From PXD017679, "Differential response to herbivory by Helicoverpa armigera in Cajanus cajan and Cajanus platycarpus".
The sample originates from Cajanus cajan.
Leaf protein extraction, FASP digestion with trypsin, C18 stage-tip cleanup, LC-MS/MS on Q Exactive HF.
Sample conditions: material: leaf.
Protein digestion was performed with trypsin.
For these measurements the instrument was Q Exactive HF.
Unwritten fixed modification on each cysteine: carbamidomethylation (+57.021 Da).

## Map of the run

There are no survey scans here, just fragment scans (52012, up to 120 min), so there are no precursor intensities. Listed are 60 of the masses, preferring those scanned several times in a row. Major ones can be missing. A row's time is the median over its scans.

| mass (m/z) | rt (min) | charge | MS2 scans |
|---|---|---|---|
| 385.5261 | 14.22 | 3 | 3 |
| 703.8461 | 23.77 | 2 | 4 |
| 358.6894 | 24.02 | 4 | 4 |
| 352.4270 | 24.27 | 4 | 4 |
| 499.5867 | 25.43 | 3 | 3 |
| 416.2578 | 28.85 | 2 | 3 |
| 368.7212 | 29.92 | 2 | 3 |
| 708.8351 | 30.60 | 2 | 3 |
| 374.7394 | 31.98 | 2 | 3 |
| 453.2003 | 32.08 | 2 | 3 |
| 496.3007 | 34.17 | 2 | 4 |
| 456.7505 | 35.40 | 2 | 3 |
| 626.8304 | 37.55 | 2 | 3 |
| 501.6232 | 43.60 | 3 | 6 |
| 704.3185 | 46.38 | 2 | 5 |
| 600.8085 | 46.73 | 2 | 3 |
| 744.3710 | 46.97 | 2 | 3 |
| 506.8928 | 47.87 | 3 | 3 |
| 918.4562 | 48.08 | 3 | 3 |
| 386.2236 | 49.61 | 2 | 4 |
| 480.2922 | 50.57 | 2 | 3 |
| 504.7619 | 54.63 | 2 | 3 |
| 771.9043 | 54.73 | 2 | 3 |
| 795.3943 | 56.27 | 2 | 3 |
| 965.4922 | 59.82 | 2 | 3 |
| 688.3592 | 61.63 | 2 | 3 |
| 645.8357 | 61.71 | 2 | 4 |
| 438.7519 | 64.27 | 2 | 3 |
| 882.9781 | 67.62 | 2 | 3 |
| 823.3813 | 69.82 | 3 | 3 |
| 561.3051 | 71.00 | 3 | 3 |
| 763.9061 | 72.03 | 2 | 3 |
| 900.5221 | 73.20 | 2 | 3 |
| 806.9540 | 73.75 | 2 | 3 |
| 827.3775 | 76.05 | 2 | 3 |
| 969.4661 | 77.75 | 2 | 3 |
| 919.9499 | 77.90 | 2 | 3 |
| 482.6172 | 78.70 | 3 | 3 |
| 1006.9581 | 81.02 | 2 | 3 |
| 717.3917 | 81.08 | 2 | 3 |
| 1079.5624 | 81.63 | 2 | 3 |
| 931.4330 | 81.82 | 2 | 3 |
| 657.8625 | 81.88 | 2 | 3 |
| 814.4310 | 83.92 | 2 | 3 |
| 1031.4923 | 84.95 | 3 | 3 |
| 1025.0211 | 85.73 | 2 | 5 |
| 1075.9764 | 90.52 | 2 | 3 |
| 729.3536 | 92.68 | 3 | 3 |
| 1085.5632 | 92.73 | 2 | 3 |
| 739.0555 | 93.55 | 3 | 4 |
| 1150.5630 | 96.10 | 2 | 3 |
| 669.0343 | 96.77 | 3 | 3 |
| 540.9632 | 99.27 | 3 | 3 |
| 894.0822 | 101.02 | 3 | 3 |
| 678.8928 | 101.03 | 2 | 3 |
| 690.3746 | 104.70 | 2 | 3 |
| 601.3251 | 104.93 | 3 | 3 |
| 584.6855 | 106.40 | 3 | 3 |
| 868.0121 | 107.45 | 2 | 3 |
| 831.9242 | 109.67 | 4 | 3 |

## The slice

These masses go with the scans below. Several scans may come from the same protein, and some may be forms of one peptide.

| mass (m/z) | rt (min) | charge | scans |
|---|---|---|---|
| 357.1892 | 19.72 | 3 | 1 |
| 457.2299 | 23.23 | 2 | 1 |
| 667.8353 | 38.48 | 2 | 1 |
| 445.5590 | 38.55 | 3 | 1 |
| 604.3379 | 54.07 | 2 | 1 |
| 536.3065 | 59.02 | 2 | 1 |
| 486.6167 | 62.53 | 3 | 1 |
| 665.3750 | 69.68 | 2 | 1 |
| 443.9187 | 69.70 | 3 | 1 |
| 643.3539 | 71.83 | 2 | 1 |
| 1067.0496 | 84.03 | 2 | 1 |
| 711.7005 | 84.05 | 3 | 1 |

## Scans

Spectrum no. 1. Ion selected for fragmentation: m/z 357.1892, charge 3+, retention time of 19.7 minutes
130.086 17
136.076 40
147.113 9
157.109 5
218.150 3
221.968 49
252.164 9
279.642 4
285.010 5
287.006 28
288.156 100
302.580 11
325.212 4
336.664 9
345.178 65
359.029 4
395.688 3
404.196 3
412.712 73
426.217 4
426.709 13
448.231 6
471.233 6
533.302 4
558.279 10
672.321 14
Peptide candidates:
* RRFDNYAK | 99%
From: Photosystem I reaction center subunit III (KK1_001676, A0A151SKT6)
Identified fragments: 147.11 -> y1 | 218.15 -> y2 | 157.11 -> b2^2 | 288.16 -> b4^2 | 345.18 -> b5^2 | 426.71 -> b6^2 | 130.09 -> y1-17 | 558.28 -> b4-17 | 279.64 -> b4-17^2 | 672.32 -> b5-17 | 336.66 -> b5-17^2 | 136.08 -> imm(Y)

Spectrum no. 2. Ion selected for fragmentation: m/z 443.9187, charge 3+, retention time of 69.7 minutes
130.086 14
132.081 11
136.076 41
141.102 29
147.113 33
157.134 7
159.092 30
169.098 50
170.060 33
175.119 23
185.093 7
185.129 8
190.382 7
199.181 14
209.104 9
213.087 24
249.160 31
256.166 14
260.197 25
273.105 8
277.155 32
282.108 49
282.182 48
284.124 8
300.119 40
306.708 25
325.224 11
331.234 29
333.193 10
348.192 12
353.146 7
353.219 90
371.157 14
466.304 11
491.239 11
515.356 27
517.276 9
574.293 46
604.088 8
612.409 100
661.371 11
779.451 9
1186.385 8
Peptide candidates:
* LYAPDSAPALAIK | 99%
From: Photosystem I reaction center subunit III (KK1_001676, A0A151SKT6)
Identified fragments: 147.11 -> y1 | 260.20 -> y2 | 331.23 -> y3 | 515.36 -> y5 | 612.41 -> y6 | 306.71 -> y6^2 | 277.16 -> b2 | 348.19 -> b3 | 130.09 -> y1-17 | 249.16 -> a2 | 256.17 -> internal ALA | 282.11 -> internal PDS-18 | 282.18 -> internal PAL | 284.12 -> internal APD | 300.12 -> internal PDS | 353.22 -> internal APAL | 371.16 -> internal APDS | 466.30 -> internal PALAI | 136.08 -> imm(Y)

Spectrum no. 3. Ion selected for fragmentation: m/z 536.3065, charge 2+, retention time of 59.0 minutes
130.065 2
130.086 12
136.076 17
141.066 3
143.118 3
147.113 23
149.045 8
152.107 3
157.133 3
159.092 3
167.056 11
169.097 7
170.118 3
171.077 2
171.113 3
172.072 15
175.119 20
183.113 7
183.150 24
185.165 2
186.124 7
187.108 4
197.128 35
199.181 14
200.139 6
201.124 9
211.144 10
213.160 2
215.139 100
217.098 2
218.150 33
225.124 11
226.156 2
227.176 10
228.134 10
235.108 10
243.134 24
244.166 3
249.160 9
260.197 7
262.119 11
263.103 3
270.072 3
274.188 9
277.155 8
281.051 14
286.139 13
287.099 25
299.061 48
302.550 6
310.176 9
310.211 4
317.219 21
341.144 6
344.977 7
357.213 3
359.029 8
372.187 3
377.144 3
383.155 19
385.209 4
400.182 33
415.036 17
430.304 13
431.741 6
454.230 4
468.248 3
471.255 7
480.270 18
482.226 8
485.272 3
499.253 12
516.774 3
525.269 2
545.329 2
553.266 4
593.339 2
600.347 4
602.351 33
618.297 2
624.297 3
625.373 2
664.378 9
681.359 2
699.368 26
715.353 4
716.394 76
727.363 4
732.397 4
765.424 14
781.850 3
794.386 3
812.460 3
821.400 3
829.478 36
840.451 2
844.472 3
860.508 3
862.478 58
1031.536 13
Peptide candidates:
* ELINGDLVAK | 99%
From: Photosystem I reaction center subunit III (KK1_001676, A0A151SKT6)
Identified fragments: 147.11 -> y1 | 218.15 -> y2 | 317.22 -> y3 | 430.30 -> y4 | 545.33 -> y5 | 602.35 -> y6 | 716.39 -> y7 | 829.48 -> y8 | 243.13 -> b2 | 130.09 -> y1-17 | 200.14 -> y2-18 | 201.12 -> y2-17 | 699.37 -> y7-17 | 812.46 -> y8-17 | 225.12 -> b2-18 | 624.30 -> b6-18 | 215.14 -> a2 | 286.14 -> internal GDL | 287.10 -> internal NGD | 385.21 -> internal GDLV | 400.18 -> internal INGD

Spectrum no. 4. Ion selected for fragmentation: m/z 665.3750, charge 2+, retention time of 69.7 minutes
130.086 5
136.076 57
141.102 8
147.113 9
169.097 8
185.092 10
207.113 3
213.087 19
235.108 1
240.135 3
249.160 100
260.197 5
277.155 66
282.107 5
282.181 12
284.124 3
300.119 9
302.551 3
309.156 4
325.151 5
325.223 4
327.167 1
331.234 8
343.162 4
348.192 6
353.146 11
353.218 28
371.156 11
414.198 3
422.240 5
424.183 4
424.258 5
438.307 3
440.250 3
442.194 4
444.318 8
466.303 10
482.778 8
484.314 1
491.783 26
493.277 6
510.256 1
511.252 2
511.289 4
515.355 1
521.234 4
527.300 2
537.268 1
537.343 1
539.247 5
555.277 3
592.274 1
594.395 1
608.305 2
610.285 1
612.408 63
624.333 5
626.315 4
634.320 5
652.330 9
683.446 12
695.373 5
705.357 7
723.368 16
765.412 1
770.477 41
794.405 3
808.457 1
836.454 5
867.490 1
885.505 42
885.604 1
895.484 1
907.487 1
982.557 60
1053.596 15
Same neutral mass as scan 2, at another charge and at about the same time. The peaks in common include scan 2's b2, b3, y1, y2, y3, y5 and y6.
Peptide candidates:
* LYAPDSAPALAIK | 99%
From: Photosystem I reaction center subunit III (KK1_001676, A0A151SKT6)
Identified fragments: 147.11 -> y1 | 260.20 -> y2 | 331.23 -> y3 | 444.32 -> y4 | 515.36 -> y5 | 612.41 -> y6 | 683.45 -> y7 | 770.48 -> y8 | 885.51 -> y9 | 982.56 -> y10 | 491.78 -> y10^2 | 1053.60 -> y11 | 527.30 -> y11^2 | 277.16 -> b2 | 348.19 -> b3 | 130.09 -> y1-17 | 867.49 -> y9-18 | 482.78 -> y10-18^2 | 249.16 -> a2 | 141.10 -> internal AP-28 | 169.10 -> internal AP | 185.09 -> internal PD-28 | 207.11 -> internal YA-28 | 213.09 -> internal PD | 235.11 -> internal YA | 240.14 -> internal APA | 282.11 -> internal PDS-18 | 282.18 -> internal PAL | 284.12 -> internal APD | 300.12 -> internal PDS | 327.17 -> internal SAPA | 353.22 -> internal APAL | 371.16 -> internal APDS | 466.30 -> internal PALAI | 539.25 -> internal PDSAPA | 136.08 -> imm(Y)

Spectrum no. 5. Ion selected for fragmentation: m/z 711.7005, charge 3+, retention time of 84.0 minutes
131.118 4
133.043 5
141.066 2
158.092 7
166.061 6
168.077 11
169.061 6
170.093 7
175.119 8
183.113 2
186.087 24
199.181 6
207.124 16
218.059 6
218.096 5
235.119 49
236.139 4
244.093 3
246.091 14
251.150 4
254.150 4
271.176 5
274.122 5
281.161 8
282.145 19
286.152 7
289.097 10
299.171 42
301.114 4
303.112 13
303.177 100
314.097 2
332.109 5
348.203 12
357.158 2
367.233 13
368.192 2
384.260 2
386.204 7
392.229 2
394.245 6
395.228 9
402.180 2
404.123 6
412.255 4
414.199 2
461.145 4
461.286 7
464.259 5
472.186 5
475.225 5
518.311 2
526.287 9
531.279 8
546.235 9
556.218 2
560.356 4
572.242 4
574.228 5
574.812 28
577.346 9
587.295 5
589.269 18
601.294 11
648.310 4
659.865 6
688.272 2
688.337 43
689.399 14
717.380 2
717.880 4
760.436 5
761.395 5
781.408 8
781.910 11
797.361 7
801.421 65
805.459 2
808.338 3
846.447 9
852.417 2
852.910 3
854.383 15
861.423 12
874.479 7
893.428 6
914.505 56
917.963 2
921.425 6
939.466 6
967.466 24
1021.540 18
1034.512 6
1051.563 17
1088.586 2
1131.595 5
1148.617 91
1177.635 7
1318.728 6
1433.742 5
Peptide candidates: none found

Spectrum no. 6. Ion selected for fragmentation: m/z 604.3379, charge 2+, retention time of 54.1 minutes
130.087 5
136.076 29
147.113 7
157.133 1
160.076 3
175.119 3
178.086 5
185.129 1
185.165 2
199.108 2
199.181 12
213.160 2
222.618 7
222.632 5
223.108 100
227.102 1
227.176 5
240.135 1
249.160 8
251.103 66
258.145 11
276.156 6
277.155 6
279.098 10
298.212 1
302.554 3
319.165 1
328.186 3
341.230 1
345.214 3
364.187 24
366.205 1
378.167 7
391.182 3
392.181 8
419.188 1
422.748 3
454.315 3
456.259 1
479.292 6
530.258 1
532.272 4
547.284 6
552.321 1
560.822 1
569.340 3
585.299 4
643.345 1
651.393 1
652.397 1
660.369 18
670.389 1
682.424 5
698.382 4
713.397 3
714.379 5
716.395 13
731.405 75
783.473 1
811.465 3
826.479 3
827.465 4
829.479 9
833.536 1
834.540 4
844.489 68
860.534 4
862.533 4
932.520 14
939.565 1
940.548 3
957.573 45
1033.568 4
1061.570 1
Peptide candidates:
* SYLIAIRDEK | 99%
From: Photosystem I reaction center subunit III (KK1_001676, A0A151SKT6)
Identified fragments: 147.11 -> y1 | 276.16 -> y2 | 391.18 -> y3 | 547.28 -> y4 | 660.37 -> y5 | 731.41 -> y6 | 366.21 -> y6^2 | 844.49 -> y7 | 422.75 -> y7^2 | 957.57 -> y8 | 479.29 -> y8^2 | 560.82 -> y9^2 | 251.10 -> b2 | 364.19 -> b3 | 932.52 -> b8 | 1061.57 -> b9 | 130.09 -> y1-17 | 258.15 -> y2-18 | 530.26 -> y4-17 | 643.35 -> y5-17 | 713.40 -> y6-18 | 714.38 -> y6-17 | 826.48 -> y7-18 | 827.47 -> y7-17 | 939.57 -> y8-18 | 940.55 -> y8-17 | 223.11 -> a2 | 1033.57 -> a9 | 157.13 -> internal IA-28 | 185.13 -> internal IA | 199.18 -> internal LI-28 | 227.18 -> internal LI | 249.16 -> internal YL-28 | 277.16 -> internal YL | 298.21 -> internal LIA | 341.23 -> internal AIR | 454.32 -> internal IAIR | 456.26 -> internal AIRD | 136.08 -> imm(Y)

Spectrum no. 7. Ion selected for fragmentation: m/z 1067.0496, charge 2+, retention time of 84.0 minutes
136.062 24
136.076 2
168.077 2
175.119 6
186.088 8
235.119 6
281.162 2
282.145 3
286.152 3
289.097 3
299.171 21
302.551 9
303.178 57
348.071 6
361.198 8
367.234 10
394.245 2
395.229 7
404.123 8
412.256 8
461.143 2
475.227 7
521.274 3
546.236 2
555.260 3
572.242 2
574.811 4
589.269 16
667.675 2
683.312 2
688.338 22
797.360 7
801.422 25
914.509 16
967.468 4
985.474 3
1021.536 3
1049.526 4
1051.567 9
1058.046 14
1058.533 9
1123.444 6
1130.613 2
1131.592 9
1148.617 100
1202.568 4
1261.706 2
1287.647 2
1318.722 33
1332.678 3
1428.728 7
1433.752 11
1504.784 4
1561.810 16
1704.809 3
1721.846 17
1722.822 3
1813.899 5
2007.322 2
Peptide candidates: unidentified

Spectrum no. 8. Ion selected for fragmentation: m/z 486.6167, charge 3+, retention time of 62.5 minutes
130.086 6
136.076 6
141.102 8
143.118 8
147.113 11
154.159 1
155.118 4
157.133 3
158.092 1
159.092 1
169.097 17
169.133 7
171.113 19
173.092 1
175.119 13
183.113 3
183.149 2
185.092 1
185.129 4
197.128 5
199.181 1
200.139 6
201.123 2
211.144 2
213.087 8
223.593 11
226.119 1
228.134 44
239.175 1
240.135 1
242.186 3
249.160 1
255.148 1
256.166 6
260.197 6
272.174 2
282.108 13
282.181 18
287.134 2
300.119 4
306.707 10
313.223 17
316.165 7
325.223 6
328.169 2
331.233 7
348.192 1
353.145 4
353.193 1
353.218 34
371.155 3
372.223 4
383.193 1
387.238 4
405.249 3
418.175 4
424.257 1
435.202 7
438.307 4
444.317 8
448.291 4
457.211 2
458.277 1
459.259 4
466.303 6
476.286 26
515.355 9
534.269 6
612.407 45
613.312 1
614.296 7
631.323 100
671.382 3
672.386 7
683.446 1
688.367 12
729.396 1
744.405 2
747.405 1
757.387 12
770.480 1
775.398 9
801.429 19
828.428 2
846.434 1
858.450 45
Against scan 4, this peptide measures about 128.09 Da heavier. The peaks in common include scan 4's y1, y2, y3, y4, y5, y6, y7 and y8. Shifted by that mass: that scan's b2 to 405.25 (b3 here), b3 to 476.29 (b4 here).
Peptide candidates:
* KLYAPDSAPALAIK | 99%
From: Photosystem I reaction center subunit III (KK1_001676, A0A151SKT6)
Identified fragments: 147.11 -> y1 | 260.20 -> y2 | 331.23 -> y3 | 444.32 -> y4 | 515.36 -> y5 | 612.41 -> y6 | 306.71 -> y6^2 | 683.45 -> y7 | 770.48 -> y8 | 242.19 -> b2 | 405.25 -> b3 | 476.29 -> b4 | 688.37 -> b6 | 775.40 -> b7 | 846.43 -> b8 | 130.09 -> y1-17 | 313.22 -> y3-18 | 387.24 -> b3-18 | 458.28 -> b4-18 | 459.26 -> b4-17 | 757.39 -> b7-18 | 828.43 -> b8-18 | 448.29 -> a4 | 747.41 -> a7 | 240.14 -> internal APA | 256.17 -> internal ALA | 282.11 -> internal PDS-18 | 282.18 -> internal PAL | 300.12 -> internal PDS | 348.19 -> internal LYA | 353.22 -> internal APAL | 371.16 -> internal APDS | 466.30 -> internal PALAI | 136.08 -> imm(Y)

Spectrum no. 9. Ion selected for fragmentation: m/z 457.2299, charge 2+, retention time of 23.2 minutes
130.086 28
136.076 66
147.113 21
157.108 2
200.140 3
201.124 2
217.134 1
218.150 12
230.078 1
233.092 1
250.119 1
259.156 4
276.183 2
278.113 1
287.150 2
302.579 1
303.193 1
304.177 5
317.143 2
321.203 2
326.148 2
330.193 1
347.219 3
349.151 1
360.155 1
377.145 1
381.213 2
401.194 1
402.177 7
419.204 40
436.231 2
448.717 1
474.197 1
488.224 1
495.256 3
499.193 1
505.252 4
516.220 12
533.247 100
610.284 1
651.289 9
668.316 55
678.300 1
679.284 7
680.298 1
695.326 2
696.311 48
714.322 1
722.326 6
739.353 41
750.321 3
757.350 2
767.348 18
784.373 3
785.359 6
Peptide candidates:
* RFDNYAK | 99%
From: Photosystem I reaction center subunit III (KK1_001676, A0A151SKT6)
Identified fragments: 147.11 -> y1 | 218.15 -> y2 | 381.21 -> y3 | 495.26 -> y4 | 610.28 -> y5 | 757.35 -> y6 | 304.18 -> b2 | 419.20 -> b3 | 533.25 -> b4 | 696.31 -> b5 | 767.35 -> b6 | 130.09 -> y1-17 | 200.14 -> y2-18 | 201.12 -> y2-17 | 287.15 -> b2-17 | 401.19 -> b3-18 | 402.18 -> b3-17 | 516.22 -> b4-17 | 678.30 -> b5-18 | 679.28 -> b5-17 | 750.32 -> b6-17 | 276.18 -> a2 | 505.25 -> a4 | 668.32 -> a5 | 739.35 -> a6 | 448.72 -> p-17^2 | 230.08 -> internal DN | 250.12 -> internal NY-28 | 278.11 -> internal NY | 349.15 -> internal NYA | 377.15 -> internal FDN | 136.08 -> imm(Y)

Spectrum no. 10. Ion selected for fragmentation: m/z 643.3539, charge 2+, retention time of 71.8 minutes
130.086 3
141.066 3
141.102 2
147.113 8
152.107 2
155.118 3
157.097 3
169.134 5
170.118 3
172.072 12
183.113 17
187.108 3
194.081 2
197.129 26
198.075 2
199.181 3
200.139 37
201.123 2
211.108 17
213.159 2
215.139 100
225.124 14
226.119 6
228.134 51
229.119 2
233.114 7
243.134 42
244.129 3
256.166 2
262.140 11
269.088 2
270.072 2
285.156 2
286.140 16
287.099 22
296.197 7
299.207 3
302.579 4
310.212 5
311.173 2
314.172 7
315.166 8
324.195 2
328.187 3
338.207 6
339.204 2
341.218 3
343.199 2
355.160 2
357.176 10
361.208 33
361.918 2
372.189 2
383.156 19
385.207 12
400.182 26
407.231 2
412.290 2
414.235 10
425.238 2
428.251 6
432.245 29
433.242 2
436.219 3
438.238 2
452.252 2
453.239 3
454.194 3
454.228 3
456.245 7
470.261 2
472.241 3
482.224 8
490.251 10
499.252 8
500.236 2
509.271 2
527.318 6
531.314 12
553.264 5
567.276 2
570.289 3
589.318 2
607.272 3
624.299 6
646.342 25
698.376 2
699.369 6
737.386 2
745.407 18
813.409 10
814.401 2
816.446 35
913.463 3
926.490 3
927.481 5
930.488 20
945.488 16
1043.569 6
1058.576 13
Compared with scan 3, this peptide measures about 214.09 Da heavier. Shared peaks include scan 3's b2. Moved by the same mass: that scan's y1 to 361.21 (y3 here), y2 to 432.25 (y4 here), y3 to 531.31 (y5 here), y6 to 816.45 (y8 here), y7 to 930.49 (y9 here).
Peptide candidates:
* ELINGDLVAKDV | 99%
From: Photosystem I reaction center subunit III (KK1_001676, A0A151SKT6)
Identified fragments: 233.11 -> y2 | 361.21 -> y3 | 432.25 -> y4 | 531.31 -> y5 | 816.45 -> y8 | 930.49 -> y9 | 1043.57 -> y10 | 243.13 -> b2 | 470.26 -> b4 | 343.20 -> y3-18 | 414.24 -> y4-18 | 913.46 -> y9-17 | 225.12 -> b2-18 | 338.21 -> b3-18 | 452.25 -> b4-18 | 453.24 -> b4-17 | 509.27 -> b5-18 | 624.30 -> b6-18 | 737.39 -> b7-18 | 215.14 -> a2 | 285.16 -> internal ING | 286.14 -> internal GDL | 287.10 -> internal NGD | 299.21 -> internal VAK | 315.17 -> internal AKD | 328.19 -> internal DLV | 341.22 -> internal LIN | 385.21 -> internal GDLV | 400.18 -> internal INGD | 412.29 -> internal LVAK

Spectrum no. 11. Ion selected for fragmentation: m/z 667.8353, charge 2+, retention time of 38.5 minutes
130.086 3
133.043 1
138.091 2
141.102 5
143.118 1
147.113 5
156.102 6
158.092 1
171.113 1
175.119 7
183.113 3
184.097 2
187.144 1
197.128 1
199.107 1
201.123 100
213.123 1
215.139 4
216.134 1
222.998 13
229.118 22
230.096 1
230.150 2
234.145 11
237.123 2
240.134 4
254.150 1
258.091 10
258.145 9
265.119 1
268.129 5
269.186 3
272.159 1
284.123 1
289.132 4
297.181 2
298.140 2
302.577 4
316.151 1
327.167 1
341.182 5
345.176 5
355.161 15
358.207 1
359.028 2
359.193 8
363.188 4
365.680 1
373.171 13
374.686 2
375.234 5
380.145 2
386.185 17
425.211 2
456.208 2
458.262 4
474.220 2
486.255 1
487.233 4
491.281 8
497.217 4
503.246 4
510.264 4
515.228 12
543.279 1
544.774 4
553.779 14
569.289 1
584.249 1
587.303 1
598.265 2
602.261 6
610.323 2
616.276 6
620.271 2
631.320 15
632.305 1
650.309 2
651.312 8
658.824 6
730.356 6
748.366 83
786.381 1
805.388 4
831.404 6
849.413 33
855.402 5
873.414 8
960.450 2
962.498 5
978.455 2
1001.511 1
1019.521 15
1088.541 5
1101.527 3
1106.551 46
Peptide candidates:
* DISGLTPCKESK | 99%
From: Photosystem I reaction center subunit III (KK1_001676, A0A151SKT6)
Identified fragments: 147.11 -> y1 | 234.15 -> y2 | 363.19 -> y3 | 491.28 -> y4 | 651.31 -> y5 | 748.37 -> y6 | 374.69 -> y6^2 | 849.41 -> y7 | 425.21 -> y7^2 | 962.50 -> y8 | 1019.52 -> y9 | 510.26 -> y9^2 | 1106.55 -> y10 | 553.78 -> y10^2 | 610.32 -> y11^2 | 229.12 -> b2 | 316.15 -> b3 | 373.17 -> b4 | 486.26 -> b5 | 587.30 -> b6 | 1101.53 -> b10 | 130.09 -> y1-17 | 216.13 -> y2-18 | 345.18 -> y3-18 | 730.36 -> y6-18 | 365.68 -> y6-18^2 | 831.40 -> y7-18 | 1001.51 -> y9-18 | 1088.54 -> y10-18 | 544.77 -> y10-18^2 | 298.14 -> b3-18 | 355.16 -> b4-18 | 569.29 -> b6-18 | 201.12 -> a2 | 458.26 -> a5 | 658.82 -> p-18^2 | 143.12 -> internal GL-28 | 171.11 -> internal GL | 187.14 -> internal LT-28 | 197.13 -> internal LT-18 | 199.11 -> internal TP | 215.14 -> internal LT | 230.10 -> internal PC-28 | 230.15 -> internal KE-28 | 240.13 -> internal KE-18 | 254.15 -> internal GLT-18 | 258.09 -> internal PC | 258.15 -> internal KE | 272.16 -> internal GLT | 289.13 -> internal CK | 359.19 -> internal SGLT | 386.19 -> internal PCK | 487.23 -> internal TPCK | 515.23 -> internal PCKE | 602.26 -> internal PCKES | 133.04 -> imm(C(cam))

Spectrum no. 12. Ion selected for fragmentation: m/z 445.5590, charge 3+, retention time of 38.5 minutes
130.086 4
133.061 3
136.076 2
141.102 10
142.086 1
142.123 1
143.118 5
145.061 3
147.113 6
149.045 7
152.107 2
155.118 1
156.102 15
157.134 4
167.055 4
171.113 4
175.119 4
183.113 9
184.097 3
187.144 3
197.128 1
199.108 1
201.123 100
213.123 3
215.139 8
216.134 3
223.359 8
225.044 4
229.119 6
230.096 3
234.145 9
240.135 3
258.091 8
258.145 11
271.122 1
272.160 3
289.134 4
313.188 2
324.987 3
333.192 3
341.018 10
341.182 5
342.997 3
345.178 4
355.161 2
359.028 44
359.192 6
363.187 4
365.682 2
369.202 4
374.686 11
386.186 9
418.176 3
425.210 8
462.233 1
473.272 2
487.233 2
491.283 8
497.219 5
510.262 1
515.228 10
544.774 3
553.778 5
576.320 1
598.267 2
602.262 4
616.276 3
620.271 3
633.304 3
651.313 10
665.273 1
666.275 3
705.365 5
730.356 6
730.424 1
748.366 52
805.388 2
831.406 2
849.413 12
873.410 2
The same neutral mass as scan 11, in a different charge state and at about the same time. Recurring here: scan 11's y4, y5, y6, y6^2, y7, y7^2, y9^2 and y10^2.
Peptide candidates:
* DISGLTPCKESK | 99%
From: Photosystem I reaction center subunit III (KK1_001676, A0A151SKT6)
Identified fragments: 147.11 -> y1 | 234.15 -> y2 | 363.19 -> y3 | 491.28 -> y4 | 651.31 -> y5 | 748.37 -> y6 | 374.69 -> y6^2 | 849.41 -> y7 | 425.21 -> y7^2 | 510.26 -> y9^2 | 553.78 -> y10^2 | 229.12 -> b2 | 130.09 -> y1-17 | 216.13 -> y2-18 | 345.18 -> y3-18 | 473.27 -> y4-18 | 633.30 -> y5-18 | 730.36 -> y6-18 | 365.68 -> y6-18^2 | 831.41 -> y7-18 | 544.77 -> y10-18^2 | 355.16 -> b4-18 | 201.12 -> a2 | 143.12 -> internal GL-28 | 145.06 -> internal SG | 171.11 -> internal GL | 187.14 -> internal LT-28 | 197.13 -> internal LT-18 | 199.11 -> internal TP | 215.14 -> internal LT | 230.10 -> internal PC-28 | 240.14 -> internal KE-18 | 258.09 -> internal PC | 258.15 -> internal KE | 272.16 -> internal GLT | 289.13 -> internal CK | 359.19 -> internal SGLT | 386.19 -> internal PCK | 418.18 -> internal CKE | 487.23 -> internal TPCK | 515.23 -> internal PCKE | 602.26 -> internal PCKES

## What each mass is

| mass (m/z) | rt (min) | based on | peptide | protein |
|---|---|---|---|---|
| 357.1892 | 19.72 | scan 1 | RRFDNYAK | Photosystem I reaction center subunit III (A0A151SKT6) |
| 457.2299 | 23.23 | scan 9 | RFDNYAK | Photosystem I reaction center subunit III (A0A151SKT6) |
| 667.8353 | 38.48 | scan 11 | DISGLTPCKESK | Photosystem I reaction center subunit III (A0A151SKT6) |
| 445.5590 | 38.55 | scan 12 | DISGLTPCKESK | Photosystem I reaction center subunit III (A0A151SKT6) |
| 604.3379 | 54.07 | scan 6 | SYLIAIRDEK | Photosystem I reaction center subunit III (A0A151SKT6) |
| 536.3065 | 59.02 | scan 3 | ELINGDLVAK | Photosystem I reaction center subunit III (A0A151SKT6) |
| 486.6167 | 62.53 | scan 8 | KLYAPDSAPALAIK | Photosystem I reaction center subunit III (A0A151SKT6) |
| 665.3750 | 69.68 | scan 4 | LYAPDSAPALAIK | Photosystem I reaction center subunit III (A0A151SKT6) |
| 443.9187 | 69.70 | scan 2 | LYAPDSAPALAIK | Photosystem I reaction center subunit III (A0A151SKT6) |
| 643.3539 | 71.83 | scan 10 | ELINGDLVAKDV | Photosystem I reaction center subunit III (A0A151SKT6) |
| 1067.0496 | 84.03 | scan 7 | unassigned | - |
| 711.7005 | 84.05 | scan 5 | unassigned | - |

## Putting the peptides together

- Scans 1, 2, 3, 4, 6, 8, 9, 10, 11 and 12: 8 peptides of Photosystem I reaction center subunit III (KK1_001676, A0A151SKT6). These scans cover residues 64-75, 93-106, 114-121, 166-175 and 206-217 of its 217 residues.